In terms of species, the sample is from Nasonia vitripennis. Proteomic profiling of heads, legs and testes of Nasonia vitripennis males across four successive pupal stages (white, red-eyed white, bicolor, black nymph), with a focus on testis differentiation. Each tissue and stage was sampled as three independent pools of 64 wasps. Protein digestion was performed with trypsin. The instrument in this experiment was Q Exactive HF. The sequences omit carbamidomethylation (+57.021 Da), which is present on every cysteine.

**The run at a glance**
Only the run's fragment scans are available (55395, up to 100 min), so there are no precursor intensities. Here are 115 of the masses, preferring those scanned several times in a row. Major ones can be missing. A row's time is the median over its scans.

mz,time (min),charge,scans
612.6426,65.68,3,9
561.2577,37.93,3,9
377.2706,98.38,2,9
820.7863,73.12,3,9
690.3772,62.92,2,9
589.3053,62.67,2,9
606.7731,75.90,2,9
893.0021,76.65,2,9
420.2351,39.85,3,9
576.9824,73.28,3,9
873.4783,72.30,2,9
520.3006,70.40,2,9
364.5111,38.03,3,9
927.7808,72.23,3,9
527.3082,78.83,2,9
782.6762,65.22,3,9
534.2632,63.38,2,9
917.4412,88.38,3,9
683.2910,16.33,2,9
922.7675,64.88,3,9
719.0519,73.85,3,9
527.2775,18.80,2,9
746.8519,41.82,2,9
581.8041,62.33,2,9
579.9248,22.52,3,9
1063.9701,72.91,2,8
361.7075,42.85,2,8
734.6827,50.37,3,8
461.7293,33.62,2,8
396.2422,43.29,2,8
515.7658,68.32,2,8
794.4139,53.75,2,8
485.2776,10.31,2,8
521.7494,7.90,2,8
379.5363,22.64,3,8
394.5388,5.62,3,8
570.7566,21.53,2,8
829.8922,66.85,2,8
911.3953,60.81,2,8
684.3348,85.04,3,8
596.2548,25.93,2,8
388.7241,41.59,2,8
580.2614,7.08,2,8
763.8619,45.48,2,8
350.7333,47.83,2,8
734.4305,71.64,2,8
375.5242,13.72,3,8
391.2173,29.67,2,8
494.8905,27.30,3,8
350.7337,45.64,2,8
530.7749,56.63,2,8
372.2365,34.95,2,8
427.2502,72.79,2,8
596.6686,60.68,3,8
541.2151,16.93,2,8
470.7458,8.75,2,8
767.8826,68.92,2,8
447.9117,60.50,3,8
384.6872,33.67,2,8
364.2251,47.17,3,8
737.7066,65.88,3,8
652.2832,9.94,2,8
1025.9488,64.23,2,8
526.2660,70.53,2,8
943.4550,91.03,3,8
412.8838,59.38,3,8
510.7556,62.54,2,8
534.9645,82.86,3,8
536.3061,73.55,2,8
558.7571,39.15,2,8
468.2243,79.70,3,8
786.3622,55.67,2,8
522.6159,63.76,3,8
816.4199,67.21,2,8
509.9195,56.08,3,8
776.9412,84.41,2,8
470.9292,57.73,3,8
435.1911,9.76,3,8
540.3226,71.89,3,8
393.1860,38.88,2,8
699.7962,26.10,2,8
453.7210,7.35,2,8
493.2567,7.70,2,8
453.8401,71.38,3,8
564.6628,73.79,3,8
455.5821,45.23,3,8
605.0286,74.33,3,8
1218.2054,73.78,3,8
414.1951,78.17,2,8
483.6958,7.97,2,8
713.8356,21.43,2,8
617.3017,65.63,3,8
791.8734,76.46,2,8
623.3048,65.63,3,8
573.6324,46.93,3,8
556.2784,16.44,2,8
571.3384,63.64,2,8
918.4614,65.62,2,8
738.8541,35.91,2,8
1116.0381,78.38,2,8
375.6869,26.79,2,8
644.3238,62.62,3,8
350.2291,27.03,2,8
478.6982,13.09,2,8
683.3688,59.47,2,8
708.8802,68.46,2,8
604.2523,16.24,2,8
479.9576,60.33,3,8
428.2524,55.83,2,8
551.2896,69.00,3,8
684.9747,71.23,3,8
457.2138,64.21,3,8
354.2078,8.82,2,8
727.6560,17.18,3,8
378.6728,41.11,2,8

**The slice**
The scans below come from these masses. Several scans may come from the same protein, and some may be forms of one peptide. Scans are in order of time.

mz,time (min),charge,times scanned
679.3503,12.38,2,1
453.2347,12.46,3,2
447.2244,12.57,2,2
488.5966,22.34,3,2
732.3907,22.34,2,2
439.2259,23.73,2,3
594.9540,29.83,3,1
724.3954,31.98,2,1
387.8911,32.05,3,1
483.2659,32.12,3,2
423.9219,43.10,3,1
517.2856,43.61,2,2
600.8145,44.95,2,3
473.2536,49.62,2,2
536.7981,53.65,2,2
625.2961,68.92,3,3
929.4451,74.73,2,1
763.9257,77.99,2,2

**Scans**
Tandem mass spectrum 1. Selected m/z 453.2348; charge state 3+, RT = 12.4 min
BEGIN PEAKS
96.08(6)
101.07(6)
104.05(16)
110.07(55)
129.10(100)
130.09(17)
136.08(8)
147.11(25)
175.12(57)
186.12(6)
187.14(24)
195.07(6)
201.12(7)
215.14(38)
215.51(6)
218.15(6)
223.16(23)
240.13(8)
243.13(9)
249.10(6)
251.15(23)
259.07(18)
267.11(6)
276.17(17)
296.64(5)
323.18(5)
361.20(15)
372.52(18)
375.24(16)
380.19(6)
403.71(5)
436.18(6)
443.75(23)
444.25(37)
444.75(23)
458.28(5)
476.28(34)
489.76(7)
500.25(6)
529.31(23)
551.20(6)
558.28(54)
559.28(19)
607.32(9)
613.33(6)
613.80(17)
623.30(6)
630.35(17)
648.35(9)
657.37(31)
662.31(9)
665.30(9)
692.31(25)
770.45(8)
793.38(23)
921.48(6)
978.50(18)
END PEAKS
Proposed sequence: IEHGKGEMTVTR
Reliability: 0.99
Fragment ions:
* 175.12 = y1
* 110.07 = immonium H
* 558.28 = y10++
* 215.14 = a2
* 476.28 = y4
* 793.38 = y7
* 372.52 = y10+++
* 978.50 = y9
* 613.80 = y11-H2O++
* 276.17 = y2
* 375.24 = y3
* 104.05 = immonium M
* 243.13 = b2
* 607.32 = y5
* 489.76 = y9++
* 380.19 = b3
* 921.48 = y8
* 458.28 = y4-H2O

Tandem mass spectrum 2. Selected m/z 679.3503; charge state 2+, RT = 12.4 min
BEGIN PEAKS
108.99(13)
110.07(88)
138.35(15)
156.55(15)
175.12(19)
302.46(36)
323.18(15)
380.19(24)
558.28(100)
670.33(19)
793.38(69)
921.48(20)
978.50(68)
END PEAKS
The same neutral mass as scan 1, at another charge and at about the same time. Recurring here: scan 1's b3, y1, y7, y8, y9 and y10++.
Proposed sequence: IEHGKGEMTVTR
Reliability: 0.90
Fragment ions:
* 558.28 = y10++
* 110.07 = immonium H
* 793.38 = y7
* 978.50 = y9
* 380.19 = b3
* 921.48 = y8
* 175.12 = y1
* 323.18 = int. HGK

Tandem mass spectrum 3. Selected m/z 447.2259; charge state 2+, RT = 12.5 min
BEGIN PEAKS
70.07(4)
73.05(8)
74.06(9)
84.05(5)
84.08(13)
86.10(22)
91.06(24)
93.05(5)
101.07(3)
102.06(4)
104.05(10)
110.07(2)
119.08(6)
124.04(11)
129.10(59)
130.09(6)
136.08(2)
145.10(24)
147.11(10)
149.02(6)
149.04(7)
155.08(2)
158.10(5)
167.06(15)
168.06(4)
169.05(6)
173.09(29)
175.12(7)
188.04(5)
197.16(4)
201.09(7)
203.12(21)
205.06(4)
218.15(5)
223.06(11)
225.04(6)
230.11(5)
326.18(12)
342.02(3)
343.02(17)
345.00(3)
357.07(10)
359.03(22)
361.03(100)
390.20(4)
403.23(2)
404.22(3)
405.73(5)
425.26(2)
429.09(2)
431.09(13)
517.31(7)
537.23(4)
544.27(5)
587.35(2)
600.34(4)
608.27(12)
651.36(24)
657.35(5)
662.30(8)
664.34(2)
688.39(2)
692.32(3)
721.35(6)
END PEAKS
Proposed sequence: TALAM[Oxidation]GADK
Reliability: 0.90
Fragment ions:
* 129.10 = y1-H2O
* 173.09 = b2
* 145.10 = a2
* 86.10 = immonium L/I
* 84.08 = immonium K-NH3
* 608.27 = y6
* 147.11 = y1
* 104.05 = immonium M
* 74.06 = a1
* 130.09 = y1-NH3
* 721.35 = y7
* 657.35 = y7-CH4SO
* 537.23 = y5
* 390.20 = y4
* 155.08 = b2-H2O

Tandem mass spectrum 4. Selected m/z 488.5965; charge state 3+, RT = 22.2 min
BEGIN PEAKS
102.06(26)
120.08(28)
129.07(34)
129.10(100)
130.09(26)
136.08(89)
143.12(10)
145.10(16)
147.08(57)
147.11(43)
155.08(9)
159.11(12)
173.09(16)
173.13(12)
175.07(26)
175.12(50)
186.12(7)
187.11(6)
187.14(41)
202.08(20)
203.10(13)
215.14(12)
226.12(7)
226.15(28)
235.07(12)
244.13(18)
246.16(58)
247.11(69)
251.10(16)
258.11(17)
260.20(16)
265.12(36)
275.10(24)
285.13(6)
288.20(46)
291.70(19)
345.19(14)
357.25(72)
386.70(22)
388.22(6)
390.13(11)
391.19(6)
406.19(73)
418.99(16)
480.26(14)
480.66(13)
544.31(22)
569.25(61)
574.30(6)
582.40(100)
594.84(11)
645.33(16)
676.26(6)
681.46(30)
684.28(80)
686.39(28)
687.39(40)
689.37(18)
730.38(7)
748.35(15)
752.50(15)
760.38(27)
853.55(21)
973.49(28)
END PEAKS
Proposed sequence: SSTTSM[Oxidation]TAVPKPLK
Reliability: 0.99
Fragment ions:
* 129.10 = y1-H2O
* 582.40 = y5
* 357.25 = y3
* 147.08 = a2
* 147.11 = y1
* 681.46 = y6
* 175.07 = b2
* 130.09 = y1-NH3
* 544.31 = y10++
* 853.55 = y8
* 291.70 = y5++
* 258.11 = b3-H2O
* 260.20 = y2
* 752.50 = y7
* 594.84 = y11++

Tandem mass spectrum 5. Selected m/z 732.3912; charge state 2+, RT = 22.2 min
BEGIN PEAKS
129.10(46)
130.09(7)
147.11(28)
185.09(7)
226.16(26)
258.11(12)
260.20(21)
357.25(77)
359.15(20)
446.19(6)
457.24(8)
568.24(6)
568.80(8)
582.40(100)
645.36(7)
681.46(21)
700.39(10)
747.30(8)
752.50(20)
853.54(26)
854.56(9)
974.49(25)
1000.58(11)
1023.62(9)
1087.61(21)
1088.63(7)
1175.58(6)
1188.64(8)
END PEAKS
The same neutral mass as scan 4, at another charge and at about the same time. The peaks in common include scan 4's y1, y2, y3, y5, y6, y7 and y8.
Proposed sequence: SSTTSM[Oxidation]TAVPKPLK
Reliability: 0.99
Fragment ions:
* 582.40 = y5
* 357.25 = y3
* 129.10 = y1-H2O
* 147.11 = y1
* 226.16 = int. PK
* 853.54 = y8
* 1087.61 = y10
* 681.46 = y6
* 260.20 = y2
* 359.15 = b4-H2O
* 752.50 = y7
* 258.11 = b3-H2O
* 1000.58 = y9
* 700.39 = precursor-CH4SO++
* 1023.62 = y10-CH4SO
* 1188.64 = y11
* 130.09 = y1-NH3
* 645.36 = y12++
* 446.19 = b5-H2O

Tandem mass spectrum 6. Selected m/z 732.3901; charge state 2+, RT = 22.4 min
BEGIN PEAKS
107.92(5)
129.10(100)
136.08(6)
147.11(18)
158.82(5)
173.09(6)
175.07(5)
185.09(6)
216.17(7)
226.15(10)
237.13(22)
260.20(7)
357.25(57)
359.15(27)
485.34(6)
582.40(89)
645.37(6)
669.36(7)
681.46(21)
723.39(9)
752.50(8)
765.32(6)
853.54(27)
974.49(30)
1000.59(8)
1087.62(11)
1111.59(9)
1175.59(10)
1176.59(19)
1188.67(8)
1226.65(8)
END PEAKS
The same neutral mass as scan 4, at another charge and at about the same time. Shared peaks include scan 4's b2, y1, y2, y3, y5, y6, y7 and y8.
Proposed sequence: SSTTSM[Oxidation]TAVPKPLK
Reliability: 0.99
Fragment ions:
* 129.10 = y1-H2O
* 582.40 = y5
* 357.25 = y3
* 359.15 = b4-H2O
* 853.54 = y8
* 681.46 = y6
* 147.11 = y1
* 1087.62 = y10
* 226.15 = int. PK
* 723.39 = precursor-H2O++
* 1188.67 = y11
* 1000.59 = y9
* 752.50 = y7
* 260.20 = y2
* 173.09 = int. TA
* 765.32 = b8-H2O
* 485.34 = y4
* 645.37 = y12++
* 175.07 = b2

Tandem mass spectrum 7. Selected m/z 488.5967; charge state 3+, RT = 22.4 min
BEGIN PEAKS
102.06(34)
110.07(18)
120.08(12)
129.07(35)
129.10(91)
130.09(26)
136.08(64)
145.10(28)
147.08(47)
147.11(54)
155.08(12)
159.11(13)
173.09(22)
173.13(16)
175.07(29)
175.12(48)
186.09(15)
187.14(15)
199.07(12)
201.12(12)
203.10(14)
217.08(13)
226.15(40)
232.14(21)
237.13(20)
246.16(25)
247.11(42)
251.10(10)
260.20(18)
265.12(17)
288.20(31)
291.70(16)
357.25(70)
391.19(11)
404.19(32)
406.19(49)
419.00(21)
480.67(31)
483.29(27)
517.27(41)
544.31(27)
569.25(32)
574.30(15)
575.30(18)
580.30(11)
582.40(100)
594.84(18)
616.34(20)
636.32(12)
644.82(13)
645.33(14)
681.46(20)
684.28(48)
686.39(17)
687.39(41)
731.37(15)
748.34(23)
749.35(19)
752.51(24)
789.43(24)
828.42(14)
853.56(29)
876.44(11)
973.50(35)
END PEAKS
Same neutral mass as scan 5, at another charge and at about the same time. The peaks in common include scan 5's y1, y2, y3, y5, y6, y7 and y8.
Proposed sequence: SSTTSM[Oxidation]TAVPKPLK
Reliability: 0.99
Fragment ions:
* 582.40 = y5
* 129.10 = y1-H2O
* 357.25 = y3
* 147.11 = y1
* 147.08 = a2
* 175.07 = b2
* 853.56 = y8
* 544.31 = y10++
* 130.09 = y1-NH3
* 752.51 = y7
* 681.46 = y6
* 260.20 = y2
* 594.84 = y11++
* 291.70 = y5++
Likely interfering peptide: GSTDVIGDGR (2+), giving y1 175.12, y2 232.14, y4 404.19, y5 517.27, y6 616.34, y7 731.37

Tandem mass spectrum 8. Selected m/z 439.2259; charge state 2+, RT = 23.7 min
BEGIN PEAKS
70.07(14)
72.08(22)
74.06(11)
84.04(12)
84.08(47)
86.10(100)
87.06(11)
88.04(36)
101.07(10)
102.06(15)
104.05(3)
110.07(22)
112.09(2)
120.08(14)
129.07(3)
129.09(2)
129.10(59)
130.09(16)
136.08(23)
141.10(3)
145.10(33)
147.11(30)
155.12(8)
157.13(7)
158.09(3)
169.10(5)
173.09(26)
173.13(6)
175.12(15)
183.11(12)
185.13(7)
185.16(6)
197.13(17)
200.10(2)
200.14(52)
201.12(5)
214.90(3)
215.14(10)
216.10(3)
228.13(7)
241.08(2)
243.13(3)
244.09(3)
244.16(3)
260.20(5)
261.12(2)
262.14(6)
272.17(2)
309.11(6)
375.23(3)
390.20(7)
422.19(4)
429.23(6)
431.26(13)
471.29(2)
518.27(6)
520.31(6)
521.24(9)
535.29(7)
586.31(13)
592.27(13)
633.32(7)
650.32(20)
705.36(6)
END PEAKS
Relative to scan 3, the neutral mass is about 16.00 Da lighter. The peaks in common include scan 3's b2, y1 and y4. Moved by the same mass: that scan's y5 to 521.24, y6 to 592.27, y7 to 705.36.
Proposed sequence: TALAMGADK
Reliability: 0.99
Fragment ions:
* 86.10 = immonium L/I
* 129.10 = y1-H2O
* 84.08 = immonium K-NH3
* 88.04 = immonium D
* 145.10 = a2
* 147.11 = y1
* 173.09 = b2
* 130.09 = y1-NH3
* 592.27 = y6
* 74.06 = a1
* 521.24 = y5
* 390.20 = y4
* 262.14 = y2
* 705.36 = y7
* 104.05 = immonium M
* 244.09 = int. GAD
* 261.12 = y5++

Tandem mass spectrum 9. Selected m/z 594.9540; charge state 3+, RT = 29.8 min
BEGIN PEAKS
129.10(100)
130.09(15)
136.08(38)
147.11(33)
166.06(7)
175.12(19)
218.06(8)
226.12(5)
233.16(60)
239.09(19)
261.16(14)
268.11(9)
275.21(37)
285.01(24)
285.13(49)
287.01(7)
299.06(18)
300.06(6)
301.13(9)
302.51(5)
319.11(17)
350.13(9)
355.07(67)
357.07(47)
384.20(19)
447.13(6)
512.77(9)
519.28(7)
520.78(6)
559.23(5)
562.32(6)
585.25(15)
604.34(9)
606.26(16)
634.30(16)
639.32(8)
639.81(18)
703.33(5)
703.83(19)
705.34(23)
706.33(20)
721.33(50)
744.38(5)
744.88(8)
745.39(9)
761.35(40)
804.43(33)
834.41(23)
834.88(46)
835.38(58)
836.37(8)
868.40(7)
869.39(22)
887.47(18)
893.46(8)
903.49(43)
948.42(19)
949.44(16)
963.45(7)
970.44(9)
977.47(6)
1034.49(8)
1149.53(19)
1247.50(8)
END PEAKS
Proposed sequence: IFDEKDAELSDEDKK via the M+1 peak
Reliability: 0.99
Fragment ions:
* 129.10 = y1-H2O
* 233.16 = a2
* 835.38 = y14++ iso1
* 721.33 = y6
* 834.88 = y14++
* 761.35 = y13++
* 275.21 = y2
* 147.11 = y1
* 834.41 = y7
* 1149.53 = y10
* 703.83 = y12++
* 948.42 = b8
* 634.30 = y5
* 130.09 = y1-NH3
* 261.16 = b2
* 1034.49 = y9
* 639.32 = y11++
* 963.45 = y8
* 519.28 = y4
* 447.13 = int. SDED
* 703.33 = y6-H2O

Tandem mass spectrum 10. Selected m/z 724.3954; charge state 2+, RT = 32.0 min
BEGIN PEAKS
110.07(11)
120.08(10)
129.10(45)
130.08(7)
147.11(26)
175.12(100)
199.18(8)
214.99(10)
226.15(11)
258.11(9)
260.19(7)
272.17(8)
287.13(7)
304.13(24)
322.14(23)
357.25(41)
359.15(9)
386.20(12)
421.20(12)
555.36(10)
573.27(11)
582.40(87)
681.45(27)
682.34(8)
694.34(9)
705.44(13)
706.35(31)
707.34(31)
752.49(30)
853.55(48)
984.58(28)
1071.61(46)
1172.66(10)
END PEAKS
Relative to scan 6, the neutral mass is about 15.99 Da lighter. Shared peaks include that scan's y1, y2, y3, y5, y6, y7 and y8. Shifted by that mass: that scan's y9 to 984.58, y10 to 1071.61, y11 to 1172.66.
Proposed sequence: SSTTSMTAVPKPLK
Reliability: 0.99
Fragment ions:
* 582.40 = y5
* 853.55 = y8
* 1071.61 = y10
* 129.10 = y1-H2O
* 357.25 = y3
* 752.49 = y7
* 984.58 = y9
* 681.45 = y6
* 147.11 = y1
* 226.15 = int. PK
* 1172.66 = y11
* 359.15 = b4-H2O
* 258.11 = b3-H2O
* 130.08 = y1-NH3
* 260.19 = y2

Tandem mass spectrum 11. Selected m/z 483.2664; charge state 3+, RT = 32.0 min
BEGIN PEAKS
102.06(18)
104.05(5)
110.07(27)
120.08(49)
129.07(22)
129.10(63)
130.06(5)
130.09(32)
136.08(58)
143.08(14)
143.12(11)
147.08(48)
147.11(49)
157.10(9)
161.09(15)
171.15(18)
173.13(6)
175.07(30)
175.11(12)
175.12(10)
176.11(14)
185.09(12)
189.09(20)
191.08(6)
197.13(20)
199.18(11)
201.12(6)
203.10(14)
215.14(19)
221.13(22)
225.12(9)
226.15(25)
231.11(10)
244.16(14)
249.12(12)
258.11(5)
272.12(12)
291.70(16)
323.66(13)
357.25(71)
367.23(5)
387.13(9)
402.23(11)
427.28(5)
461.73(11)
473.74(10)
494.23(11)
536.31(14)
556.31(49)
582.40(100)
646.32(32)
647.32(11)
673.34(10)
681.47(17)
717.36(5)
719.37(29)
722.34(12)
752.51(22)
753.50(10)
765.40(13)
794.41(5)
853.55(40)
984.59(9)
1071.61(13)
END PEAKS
Same neutral mass as scan 10, in a different charge state and at about the same time. Recurring here: that scan's y1, y3, y5, y6, y7, y8, y9 and y10.
Proposed sequence: SSTTSMTAVPKPLK
Reliability: 0.99
Fragment ions:
* 582.40 = y5
* 357.25 = y3
* 129.10 = y1-H2O
* 147.11 = y1
* 147.08 = a2
* 853.55 = y8
* 130.09 = y1-NH3
* 175.07 = b2
* 752.51 = y7
* 681.47 = y6
* 291.70 = y5++
* 536.31 = y10++
* 1071.61 = y10
* 984.59 = y9
* 104.05 = immonium M
* 258.11 = b3-H2O
* 427.28 = y8++

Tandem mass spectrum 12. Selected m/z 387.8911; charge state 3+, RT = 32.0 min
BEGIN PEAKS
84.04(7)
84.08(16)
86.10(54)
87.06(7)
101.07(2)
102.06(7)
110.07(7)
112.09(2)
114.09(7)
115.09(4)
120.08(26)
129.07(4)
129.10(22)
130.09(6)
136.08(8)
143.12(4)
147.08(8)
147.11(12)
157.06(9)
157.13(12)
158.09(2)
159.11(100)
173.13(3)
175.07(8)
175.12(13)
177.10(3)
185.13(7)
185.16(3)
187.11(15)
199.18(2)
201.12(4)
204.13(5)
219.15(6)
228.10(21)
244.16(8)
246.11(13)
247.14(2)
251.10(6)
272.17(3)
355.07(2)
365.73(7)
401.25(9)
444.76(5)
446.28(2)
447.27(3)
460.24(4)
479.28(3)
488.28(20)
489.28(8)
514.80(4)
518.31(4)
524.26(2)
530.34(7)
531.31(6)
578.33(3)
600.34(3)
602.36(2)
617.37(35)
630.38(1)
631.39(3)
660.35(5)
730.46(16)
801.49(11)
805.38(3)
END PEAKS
Proposed sequence: SVSSALSNLRK
Reliability: 0.99
Fragment ions:
* 159.11 = a2
* 86.10 = immonium L/I
* 617.37 = y5
* 129.10 = y1-H2O
* 228.10 = int. SSA-H2O
* 488.28 = y9++
* 730.46 = y6
* 84.08 = immonium K-NH3
* 187.11 = b2
* 246.11 = int. SSA
* 147.11 = y1
* 157.13 = int. AL-CO
* 801.49 = y7
* 157.06 = int. SS-H2O
* 401.25 = y7++
* 175.07 = int. SS
* 147.08 = int. SS-CO
* 87.06 = immonium N
* 365.73 = y6++
* 530.34 = y4
* 185.13 = int. AL
* 130.09 = y1-NH3
* 444.76 = y8++
* 201.12 = int. LS
* 600.34 = y5-NH3
* 479.28 = y9-H2O++
* 173.13 = int. LS-CO
* 112.09 = immonium R-NH3

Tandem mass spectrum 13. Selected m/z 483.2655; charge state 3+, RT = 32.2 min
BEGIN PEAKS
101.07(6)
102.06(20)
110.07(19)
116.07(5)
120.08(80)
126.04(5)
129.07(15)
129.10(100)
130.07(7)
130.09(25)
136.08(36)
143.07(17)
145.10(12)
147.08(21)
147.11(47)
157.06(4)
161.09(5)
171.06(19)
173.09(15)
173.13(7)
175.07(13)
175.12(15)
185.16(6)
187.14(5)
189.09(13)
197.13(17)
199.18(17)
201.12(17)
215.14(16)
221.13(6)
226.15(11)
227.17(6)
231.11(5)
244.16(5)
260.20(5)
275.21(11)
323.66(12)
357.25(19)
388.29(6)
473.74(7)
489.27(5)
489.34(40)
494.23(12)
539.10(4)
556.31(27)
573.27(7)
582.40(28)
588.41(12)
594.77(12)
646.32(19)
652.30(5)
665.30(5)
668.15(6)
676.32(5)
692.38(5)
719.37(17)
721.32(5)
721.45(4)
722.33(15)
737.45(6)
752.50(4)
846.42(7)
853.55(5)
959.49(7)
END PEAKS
Same neutral mass as scan 10, at another charge and at about the same time. Shared peaks include that scan's y1, y2, y3, y5, y7 and y8.
Proposed sequence: SSTTSMTAVPKPLK
Reliability: 0.99
Fragment ions:
* 129.10 = y1-H2O
* 147.11 = y1
* 582.40 = y5
* 130.09 = y1-NH3
* 147.08 = a2
* 357.25 = y3
* 175.07 = b2
* 853.55 = y8
* 260.20 = y2
* 752.50 = y7
* 157.06 = b2-H2O

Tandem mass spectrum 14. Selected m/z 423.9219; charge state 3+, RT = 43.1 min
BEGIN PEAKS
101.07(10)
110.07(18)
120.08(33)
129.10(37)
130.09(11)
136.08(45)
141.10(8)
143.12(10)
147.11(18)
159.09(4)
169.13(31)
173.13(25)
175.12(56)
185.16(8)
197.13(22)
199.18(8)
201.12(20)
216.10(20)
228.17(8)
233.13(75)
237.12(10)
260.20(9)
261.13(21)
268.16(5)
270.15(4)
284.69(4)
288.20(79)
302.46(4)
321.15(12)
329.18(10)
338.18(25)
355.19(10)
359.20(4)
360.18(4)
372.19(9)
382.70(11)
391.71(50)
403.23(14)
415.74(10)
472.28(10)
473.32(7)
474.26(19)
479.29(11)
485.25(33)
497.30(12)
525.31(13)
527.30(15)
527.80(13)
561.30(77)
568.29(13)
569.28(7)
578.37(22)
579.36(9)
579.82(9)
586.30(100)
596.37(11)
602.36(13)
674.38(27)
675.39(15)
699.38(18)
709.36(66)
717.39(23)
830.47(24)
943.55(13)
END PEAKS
Proposed sequence: VKTPAVLSADLR
Reliability: 0.99
Fragment ions:
* 288.20 = y2
* 561.30 = y5
* 175.12 = y1
* 674.38 = y6
* 578.37 = b6-H2O
* 474.26 = y4
* 403.23 = y3
* 497.30 = b5
* 596.37 = b6
* 479.29 = b5-H2O
* 329.18 = y6-NH3++
* 228.17 = b2
* 268.16 = int. PAV
* 270.15 = int. TPA

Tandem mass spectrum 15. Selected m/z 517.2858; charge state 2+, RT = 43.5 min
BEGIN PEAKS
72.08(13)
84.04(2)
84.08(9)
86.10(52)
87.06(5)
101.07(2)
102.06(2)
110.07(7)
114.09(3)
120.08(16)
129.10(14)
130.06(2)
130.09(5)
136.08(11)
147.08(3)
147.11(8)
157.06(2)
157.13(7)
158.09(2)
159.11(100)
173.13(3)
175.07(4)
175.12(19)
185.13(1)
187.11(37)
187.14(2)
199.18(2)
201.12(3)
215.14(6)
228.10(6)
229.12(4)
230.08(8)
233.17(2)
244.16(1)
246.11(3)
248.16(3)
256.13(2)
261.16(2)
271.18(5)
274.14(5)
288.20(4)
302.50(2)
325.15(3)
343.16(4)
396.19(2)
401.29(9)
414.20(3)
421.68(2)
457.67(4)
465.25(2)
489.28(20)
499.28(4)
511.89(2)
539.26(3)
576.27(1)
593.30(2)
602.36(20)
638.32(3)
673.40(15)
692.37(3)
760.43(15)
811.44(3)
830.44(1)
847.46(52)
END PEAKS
Relative to scan 12, the neutral mass is about 128.09 Da lighter. The peaks in common include that scan's b2. Moved by the same mass: that scan's y5 to 489.28 (y4 here), y6 to 602.36 (y5 here), y7 to 673.40 (y6 here).
Proposed sequence: SVSSALSNLR
Reliability: 0.99
Fragment ions:
* 159.11 = a2
* 847.46 = y8
* 86.10 = immonium L/I
* 187.11 = b2
* 602.36 = y5
* 489.28 = y4
* 175.12 = y1
* 760.43 = y7
* 673.40 = y6
* 72.08 = immonium V
* 157.13 = int. AL-CO
* 228.10 = int. SSA-H2O
* 271.18 = y2-NH3
* 274.14 = b3
* 87.06 = immonium N
* 175.07 = int. SS
* 343.16 = b4-H2O
* 288.20 = y2
* 173.13 = int. LS-CO
* 414.20 = b5-H2O
* 201.12 = int. LS
* 246.11 = int. SSA
* 147.08 = int. SS-CO
* 158.09 = y1-NH3
* 157.06 = int. SS-H2O
* 256.13 = b3-H2O
* 830.44 = y8-NH3
* 185.13 = int. AL

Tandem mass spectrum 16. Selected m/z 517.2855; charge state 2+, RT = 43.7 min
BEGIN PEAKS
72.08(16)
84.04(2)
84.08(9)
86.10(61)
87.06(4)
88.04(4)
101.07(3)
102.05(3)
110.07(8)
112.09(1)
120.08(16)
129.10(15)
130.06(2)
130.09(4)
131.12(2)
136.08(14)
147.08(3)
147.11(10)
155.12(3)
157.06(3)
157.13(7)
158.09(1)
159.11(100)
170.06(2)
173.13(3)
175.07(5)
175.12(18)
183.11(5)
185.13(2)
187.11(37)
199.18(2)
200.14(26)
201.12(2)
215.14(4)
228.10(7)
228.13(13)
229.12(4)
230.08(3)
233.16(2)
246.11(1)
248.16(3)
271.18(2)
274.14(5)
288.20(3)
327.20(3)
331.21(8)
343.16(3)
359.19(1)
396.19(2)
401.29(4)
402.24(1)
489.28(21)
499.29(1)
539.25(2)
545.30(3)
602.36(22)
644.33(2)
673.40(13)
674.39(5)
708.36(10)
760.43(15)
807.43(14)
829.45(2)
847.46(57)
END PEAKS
The same precursor as scan 15 and at about the same time. Recurring here: scan 15's b3, y1, y2, y4, y5, y6, y7 and y8.
Proposed sequence: SVSSALSNLR
Reliability: 0.99
Fragment ions:
* 159.11 = a2
* 86.10 = immonium L/I
* 847.46 = y8
* 187.11 = b2
* 602.36 = y5
* 489.28 = y4
* 175.12 = y1
* 72.08 = immonium V
* 760.43 = y7
* 673.40 = y6
* 228.10 = int. SSA-H2O
* 157.13 = int. AL-CO
* 274.14 = b3
* 175.07 = int. SS
* 183.11 = int. LS-H2O
* 87.06 = immonium N
* 173.13 = int. LS-CO
* 147.08 = int. SS-CO
* 288.20 = y2
* 343.16 = b4-H2O
* 157.06 = int. SS-H2O
* 201.12 = int. LS
* 185.13 = int. AL
* 829.45 = y8-H2O
* 271.18 = y2-NH3
* 246.11 = int. SSA
* 112.09 = immonium R-NH3
* 402.24 = y3
* 158.09 = y1-NH3
* 359.19 = int. SSAL
Likely interfering peptide: NIVYVDGVR (2+), giving b2 228.13, b3 327.20, y3 331.21, y5 545.30, y6 708.36, y7 807.43

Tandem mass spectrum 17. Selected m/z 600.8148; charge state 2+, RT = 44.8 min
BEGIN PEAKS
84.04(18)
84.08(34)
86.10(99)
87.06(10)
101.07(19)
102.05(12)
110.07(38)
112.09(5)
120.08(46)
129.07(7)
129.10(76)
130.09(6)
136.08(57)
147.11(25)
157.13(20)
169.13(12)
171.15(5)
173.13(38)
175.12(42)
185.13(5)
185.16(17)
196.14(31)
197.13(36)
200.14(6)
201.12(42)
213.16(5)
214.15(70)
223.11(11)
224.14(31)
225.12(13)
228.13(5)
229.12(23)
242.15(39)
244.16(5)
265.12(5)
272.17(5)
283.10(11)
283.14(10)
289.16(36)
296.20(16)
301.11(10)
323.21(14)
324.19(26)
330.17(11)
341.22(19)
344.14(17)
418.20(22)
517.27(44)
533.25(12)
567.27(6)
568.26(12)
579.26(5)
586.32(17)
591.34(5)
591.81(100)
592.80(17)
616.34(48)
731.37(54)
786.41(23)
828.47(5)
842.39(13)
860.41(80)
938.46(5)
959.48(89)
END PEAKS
Proposed sequence: QLVEDVVENR
Reliability: 0.99
Fragment ions:
* 591.81 = precursor-H2O++
* 86.10 = immonium L/I
* 959.48 = y8
* 860.41 = y7
* 214.15 = a2
* 731.37 = y6
* 616.34 = y5
* 517.27 = y4
* 175.12 = y1
* 201.12 = int. VE-CO
* 242.15 = b2
* 289.16 = y2
* 224.14 = b2-H2O
* 324.19 = b3-NH3
* 229.12 = int. VE
* 418.20 = y3
* 341.22 = b3
* 101.07 = a1
* 84.04 = immonium E-H2O
* 185.16 = int. LV-CO
* 344.14 = int. VED
* 323.21 = b3-H2O
* 842.39 = y7-H2O
* 225.12 = b2-NH3
* 568.26 = b5-NH3
* 102.05 = immonium E
* 87.06 = immonium N
* 567.27 = b5-H2O
* 112.09 = immonium R-NH3
* 213.16 = int. LV

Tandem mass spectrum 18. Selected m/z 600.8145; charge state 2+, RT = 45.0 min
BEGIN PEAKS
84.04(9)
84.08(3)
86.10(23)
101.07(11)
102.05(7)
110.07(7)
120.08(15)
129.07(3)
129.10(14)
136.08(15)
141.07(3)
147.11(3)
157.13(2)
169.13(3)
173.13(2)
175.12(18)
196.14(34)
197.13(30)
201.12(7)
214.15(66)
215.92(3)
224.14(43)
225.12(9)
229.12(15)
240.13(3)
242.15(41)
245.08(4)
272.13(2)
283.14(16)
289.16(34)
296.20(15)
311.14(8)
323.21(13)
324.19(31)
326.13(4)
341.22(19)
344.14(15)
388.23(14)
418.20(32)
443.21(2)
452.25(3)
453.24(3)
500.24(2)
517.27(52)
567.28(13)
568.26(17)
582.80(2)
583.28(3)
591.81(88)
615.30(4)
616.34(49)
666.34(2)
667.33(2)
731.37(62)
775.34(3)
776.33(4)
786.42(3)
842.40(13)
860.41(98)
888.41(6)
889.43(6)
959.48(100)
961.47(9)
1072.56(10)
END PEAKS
Same precursor as scan 17 and at about the same time. The peaks in common include that scan's y1, y2, y3, y4, y5, y6, y7 and y8.
Proposed sequence: QLVEDVVENR
Reliability: 0.99
Fragment ions:
* 959.48 = y8
* 860.41 = y7
* 591.81 = precursor-H2O++
* 214.15 = a2
* 731.37 = y6
* 517.27 = y4
* 616.34 = y5
* 224.14 = b2-H2O
* 242.15 = b2
* 289.16 = y2
* 418.20 = y3
* 324.19 = b3-NH3
* 86.10 = immonium L/I
* 341.22 = b3
* 175.12 = y1
* 568.26 = b5-NH3
* 229.12 = int. VE
* 344.14 = int. VED
* 567.28 = b5-H2O
* 842.40 = y7-H2O
* 323.21 = b3-H2O
* 101.07 = a1
* 1072.56 = y9
* 84.04 = immonium E-H2O
* 225.12 = b2-NH3
* 102.05 = immonium E
* 201.12 = int. VE-CO
* 326.13 = int. VED-H2O
* 245.08 = int. ED
* 452.25 = b4-H2O
* 453.24 = b4-NH3
* 443.21 = int. VEDV
* 667.33 = b6-NH3
* 272.13 = y2-NH3
* 500.24 = y4-NH3

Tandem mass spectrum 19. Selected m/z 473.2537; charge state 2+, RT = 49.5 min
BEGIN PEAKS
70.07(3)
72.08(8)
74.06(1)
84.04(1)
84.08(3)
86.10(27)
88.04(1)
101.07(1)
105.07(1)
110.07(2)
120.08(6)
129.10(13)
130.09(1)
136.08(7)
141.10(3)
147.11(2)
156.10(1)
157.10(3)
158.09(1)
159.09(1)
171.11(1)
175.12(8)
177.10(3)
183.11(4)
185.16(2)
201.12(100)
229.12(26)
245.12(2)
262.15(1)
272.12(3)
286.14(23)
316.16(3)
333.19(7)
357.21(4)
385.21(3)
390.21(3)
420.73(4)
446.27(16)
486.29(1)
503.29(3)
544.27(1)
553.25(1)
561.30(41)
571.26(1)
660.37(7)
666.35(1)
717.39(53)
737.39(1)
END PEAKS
Proposed sequence: DLGVDIASR
Reliability: 0.99
Fragment ions:
* 201.12 = a2
* 717.39 = y7
* 561.30 = y5
* 86.10 = immonium L/I
* 229.12 = b2
* 286.14 = b3
* 446.27 = y4
* 129.10 = int. GV-CO
* 175.12 = y1
* 72.08 = immonium V
* 333.19 = y3
* 660.37 = y6
* 357.21 = a4
* 272.12 = int. GVD
* 157.10 = int. GV
* 385.21 = b4
* 316.16 = y3-NH3
* 245.12 = y2-NH3
* 262.15 = y2
* 544.27 = y5-NH3
* 158.09 = y1-NH3
* 88.04 = a1
* 171.11 = int. LG

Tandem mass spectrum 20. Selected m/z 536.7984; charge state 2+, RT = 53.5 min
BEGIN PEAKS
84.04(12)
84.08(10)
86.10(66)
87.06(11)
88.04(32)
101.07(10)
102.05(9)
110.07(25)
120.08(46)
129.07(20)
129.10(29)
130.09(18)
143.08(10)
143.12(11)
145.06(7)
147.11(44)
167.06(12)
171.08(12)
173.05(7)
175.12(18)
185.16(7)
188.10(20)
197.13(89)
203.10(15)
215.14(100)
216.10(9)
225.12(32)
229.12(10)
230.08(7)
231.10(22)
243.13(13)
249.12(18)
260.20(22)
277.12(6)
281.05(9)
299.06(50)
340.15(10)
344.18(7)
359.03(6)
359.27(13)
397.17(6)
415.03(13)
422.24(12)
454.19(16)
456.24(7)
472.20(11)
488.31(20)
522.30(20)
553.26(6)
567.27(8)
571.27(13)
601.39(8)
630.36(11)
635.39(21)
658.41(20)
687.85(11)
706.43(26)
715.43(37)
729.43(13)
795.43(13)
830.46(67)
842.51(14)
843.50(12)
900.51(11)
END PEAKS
Proposed sequence: EIDGGLEVIK
Reliability: 0.99
Fragment ions:
* 215.14 = a2
* 830.46 = y8
* 86.10 = immonium L/I
* 147.11 = y1
* 715.43 = y7
* 225.12 = b2-H2O
* 88.04 = immonium D
* 129.10 = y1-H2O
* 260.20 = y2
* 658.41 = y6
* 488.31 = y4
* 130.09 = y1-NH3
* 454.19 = b5-H2O
* 243.13 = b2
* 359.27 = y3
* 84.04 = immonium E-H2O
* 472.20 = b5
* 229.12 = int. ID
* 84.08 = immonium K-NH3
* 340.15 = b3-H2O
* 102.05 = a1
* 601.39 = y5
* 567.27 = b6-H2O
* 230.08 = int. DGG
* 173.05 = int. DG
* 145.06 = int. DG-CO
* 397.17 = b4-H2O
Likely interfering peptide: NTQDFTGHALALYR (3+), giving y1 175.12, b2 216.10, y4 522.30, y5 635.39, y6 706.43, y8 900.51

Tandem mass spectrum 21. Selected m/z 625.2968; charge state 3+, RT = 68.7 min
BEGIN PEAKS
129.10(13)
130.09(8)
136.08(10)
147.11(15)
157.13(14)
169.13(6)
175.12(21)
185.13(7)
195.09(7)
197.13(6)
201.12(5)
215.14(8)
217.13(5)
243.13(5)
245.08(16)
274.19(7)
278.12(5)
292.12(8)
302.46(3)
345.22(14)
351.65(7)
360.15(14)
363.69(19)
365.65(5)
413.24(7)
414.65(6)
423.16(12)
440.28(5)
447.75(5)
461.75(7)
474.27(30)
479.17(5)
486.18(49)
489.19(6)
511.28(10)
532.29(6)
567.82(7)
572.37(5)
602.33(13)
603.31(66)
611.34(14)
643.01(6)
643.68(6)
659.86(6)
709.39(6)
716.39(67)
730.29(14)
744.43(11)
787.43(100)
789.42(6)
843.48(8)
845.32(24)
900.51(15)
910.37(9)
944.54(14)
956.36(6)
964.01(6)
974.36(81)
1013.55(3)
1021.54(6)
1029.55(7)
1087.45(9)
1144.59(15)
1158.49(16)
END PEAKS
Proposed sequence: HSM[Oxidation]NPFDEIAIEEAVR
Reliability: 0.99
Fragment ions:
* 787.43 = y7
* 974.36 = b8
* 716.39 = y6
* 603.31 = y5
* 486.18 = b4
* 474.27 = y4
* 845.32 = b7
* 175.12 = y1
* 245.08 = int. DE
* 1158.49 = b10
* 1144.59 = y10
* 900.51 = y8
* 730.29 = b6
* 345.22 = y3
* 360.15 = int. PFD
* 157.13 = int. IA-CO
* 423.16 = b7++
* 1087.45 = b9
* 910.37 = b8-CH4SO
* 292.12 = b5++
* 215.14 = int. EI-CO
* 274.19 = y2
* 1029.55 = y9
* 185.13 = int. IA
* 489.19 = int. PFDE
* 414.65 = b7-NH3++
* 956.36 = b8-H2O
* 243.13 = int. EI
* 365.65 = b6++
* 479.17 = b8-NH3++

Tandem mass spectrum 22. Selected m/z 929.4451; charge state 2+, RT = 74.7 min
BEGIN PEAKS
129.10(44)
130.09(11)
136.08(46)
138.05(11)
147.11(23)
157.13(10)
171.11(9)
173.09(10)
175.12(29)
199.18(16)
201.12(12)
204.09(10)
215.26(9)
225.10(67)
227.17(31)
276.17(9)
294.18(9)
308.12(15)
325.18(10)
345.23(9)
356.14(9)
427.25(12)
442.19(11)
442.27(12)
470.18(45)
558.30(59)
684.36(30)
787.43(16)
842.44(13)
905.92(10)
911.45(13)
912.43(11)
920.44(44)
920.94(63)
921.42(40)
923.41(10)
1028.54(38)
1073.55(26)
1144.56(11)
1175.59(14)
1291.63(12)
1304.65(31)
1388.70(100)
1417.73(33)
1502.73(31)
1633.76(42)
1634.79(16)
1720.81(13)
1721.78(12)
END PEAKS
Relative to scan 21, this peptide measures about 15.99 Da lighter. Shared peaks include scan 21's y1, y3 and y7. Shifted by that mass: scan 21's b4 to 470.18.
Proposed sequence: HSMNPFDEIAIEEAVR
Reliability: 0.90
Fragment ions:
* 1388.70 = y12
* 225.10 = b2
* 920.94 = precursor-NH3++
* 470.18 = b4
* 920.44 = precursor-H2O++
* 1633.76 = y14
* 1502.73 = y13
* 175.12 = y1
* 787.43 = y7
* 1720.81 = y15
* 427.25 = int. EIAI
* 442.19 = a4
* 345.23 = y3
* 171.11 = int. AV
* 356.14 = b3

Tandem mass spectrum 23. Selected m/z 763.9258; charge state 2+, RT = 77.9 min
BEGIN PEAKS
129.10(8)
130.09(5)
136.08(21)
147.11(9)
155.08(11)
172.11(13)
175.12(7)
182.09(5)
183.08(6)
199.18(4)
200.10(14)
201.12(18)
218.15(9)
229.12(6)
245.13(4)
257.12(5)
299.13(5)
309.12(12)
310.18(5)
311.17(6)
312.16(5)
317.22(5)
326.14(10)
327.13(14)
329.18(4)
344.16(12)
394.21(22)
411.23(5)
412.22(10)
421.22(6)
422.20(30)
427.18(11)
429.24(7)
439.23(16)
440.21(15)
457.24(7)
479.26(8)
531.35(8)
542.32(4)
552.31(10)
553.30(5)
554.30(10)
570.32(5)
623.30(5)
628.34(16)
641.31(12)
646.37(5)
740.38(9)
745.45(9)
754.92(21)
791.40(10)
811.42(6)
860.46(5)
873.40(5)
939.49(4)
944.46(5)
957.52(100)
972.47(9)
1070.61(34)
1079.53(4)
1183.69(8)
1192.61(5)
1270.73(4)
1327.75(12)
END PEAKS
Proposed sequence: QAGSILPDVDTLVAK
Reliability: 0.99
Fragment ions:
* 957.52 = y9
* 1070.61 = y10
* 754.92 = precursor-H2O++
* 201.12 = y2-NH3
* 439.23 = b5-H2O
* 440.21 = b5-NH3
* 327.13 = b4-NH3
* 200.10 = b2
* 172.11 = a2
* 1327.75 = y13
* 641.31 = int. PDVDTL
* 344.16 = b4
* 427.18 = int. PDVD
* 552.31 = b6-H2O
* 326.14 = b4-H2O
* 147.11 = y1
* 745.45 = y7
* 218.15 = y2
* 479.26 = y9++
* 129.10 = y1-H2O
* 1183.69 = y11
* 457.24 = b5
* 183.08 = b2-NH3
* 646.37 = y6
* 317.22 = y3
* 257.12 = b3
* 1192.61 = b12-H2O
* 130.09 = y1-NH3
* 182.09 = b2-H2O
* 312.16 = int. PDV
* 570.32 = b6
* 1079.53 = b11-H2O
* 542.32 = a6
* 1270.73 = y12
* 329.18 = int. AGSI

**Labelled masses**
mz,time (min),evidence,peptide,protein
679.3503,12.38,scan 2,IEHGKGEMTVTR,Electron transfer flavoprotein subunit beta (A0A7M7G9M9)
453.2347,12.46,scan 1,IEHGKGEMTVTR,Electron transfer flavoprotein subunit beta (A0A7M7G9M9)
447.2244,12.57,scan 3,TALAM[Oxidation]GADK,Electron transfer flavoprotein subunit beta (A0A7M7G9M9)
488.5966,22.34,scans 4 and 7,SSTTSM[Oxidation]TAVPKPLK,26S proteasome non-ATPase regulatory subunit 2 (A0A7M7G7S1)
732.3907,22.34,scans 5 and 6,SSTTSM[Oxidation]TAVPKPLK,26S proteasome non-ATPase regulatory subunit 2 (A0A7M7G7S1)
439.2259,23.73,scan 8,TALAMGADK,Electron transfer flavoprotein subunit beta (A0A7M7G9M9)
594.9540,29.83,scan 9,IFDEKDAELSDEDKK via the M+1 peak,26S proteasome non-ATPase regulatory subunit 2 (A0A7M7G7S1)
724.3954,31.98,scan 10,SSTTSMTAVPKPLK,26S proteasome non-ATPase regulatory subunit 2 (A0A7M7G7S1)
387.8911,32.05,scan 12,SVSSALSNLRK,26S proteasome non-ATPase regulatory subunit 2 (A0A7M7G7S1)
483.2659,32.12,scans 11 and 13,SSTTSMTAVPKPLK,26S proteasome non-ATPase regulatory subunit 2 (A0A7M7G7S1)
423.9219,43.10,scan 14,VKTPAVLSADLR,Electron transfer flavoprotein subunit beta (A0A7M7G9M9)
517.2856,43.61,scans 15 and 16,SVSSALSNLR,26S proteasome non-ATPase regulatory subunit 2 (A0A7M7G7S1)
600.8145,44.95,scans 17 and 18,QLVEDVVENR,26S proteasome non-ATPase regulatory subunit 2 (A0A7M7G7S1)
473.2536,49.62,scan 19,DLGVDIASR,Electron transfer flavoprotein subunit beta (A0A7M7G9M9)
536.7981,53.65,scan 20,EIDGGLEVIK,Electron transfer flavoprotein subunit beta (A0A7M7G9M9)
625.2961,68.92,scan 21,HSM[Oxidation]NPFDEIAIEEAVR,Electron transfer flavoprotein subunit beta (A0A7M7G9M9)
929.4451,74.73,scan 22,HSMNPFDEIAIEEAVR,Electron transfer flavoprotein subunit beta (A0A7M7G9M9)
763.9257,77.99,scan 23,QAGSILPDVDTLVAK,Electron transfer flavoprotein subunit beta (A0A7M7G9M9)

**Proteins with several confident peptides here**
- Scans 1, 2, 3, 8, 14, 19, 20, 21, 22 and 23: 7 peptides of Electron transfer flavoprotein subunit beta (100114751, A0A7M7G9M9). These scans cover residues 34-49, 75-83, 151-184, 211-219 and 232-246 of its 253 residues.
- Scans 4, 5, 6, 7, 9, 10, 11, 12, 13, 15, 16, 17 and 18: 5 peptides of 26S proteasome non-ATPase regulatory subunit 2 (A0A7M7G7S1). These scans cover residues 10-24, 31-51 and 55-68 of its 896 residues.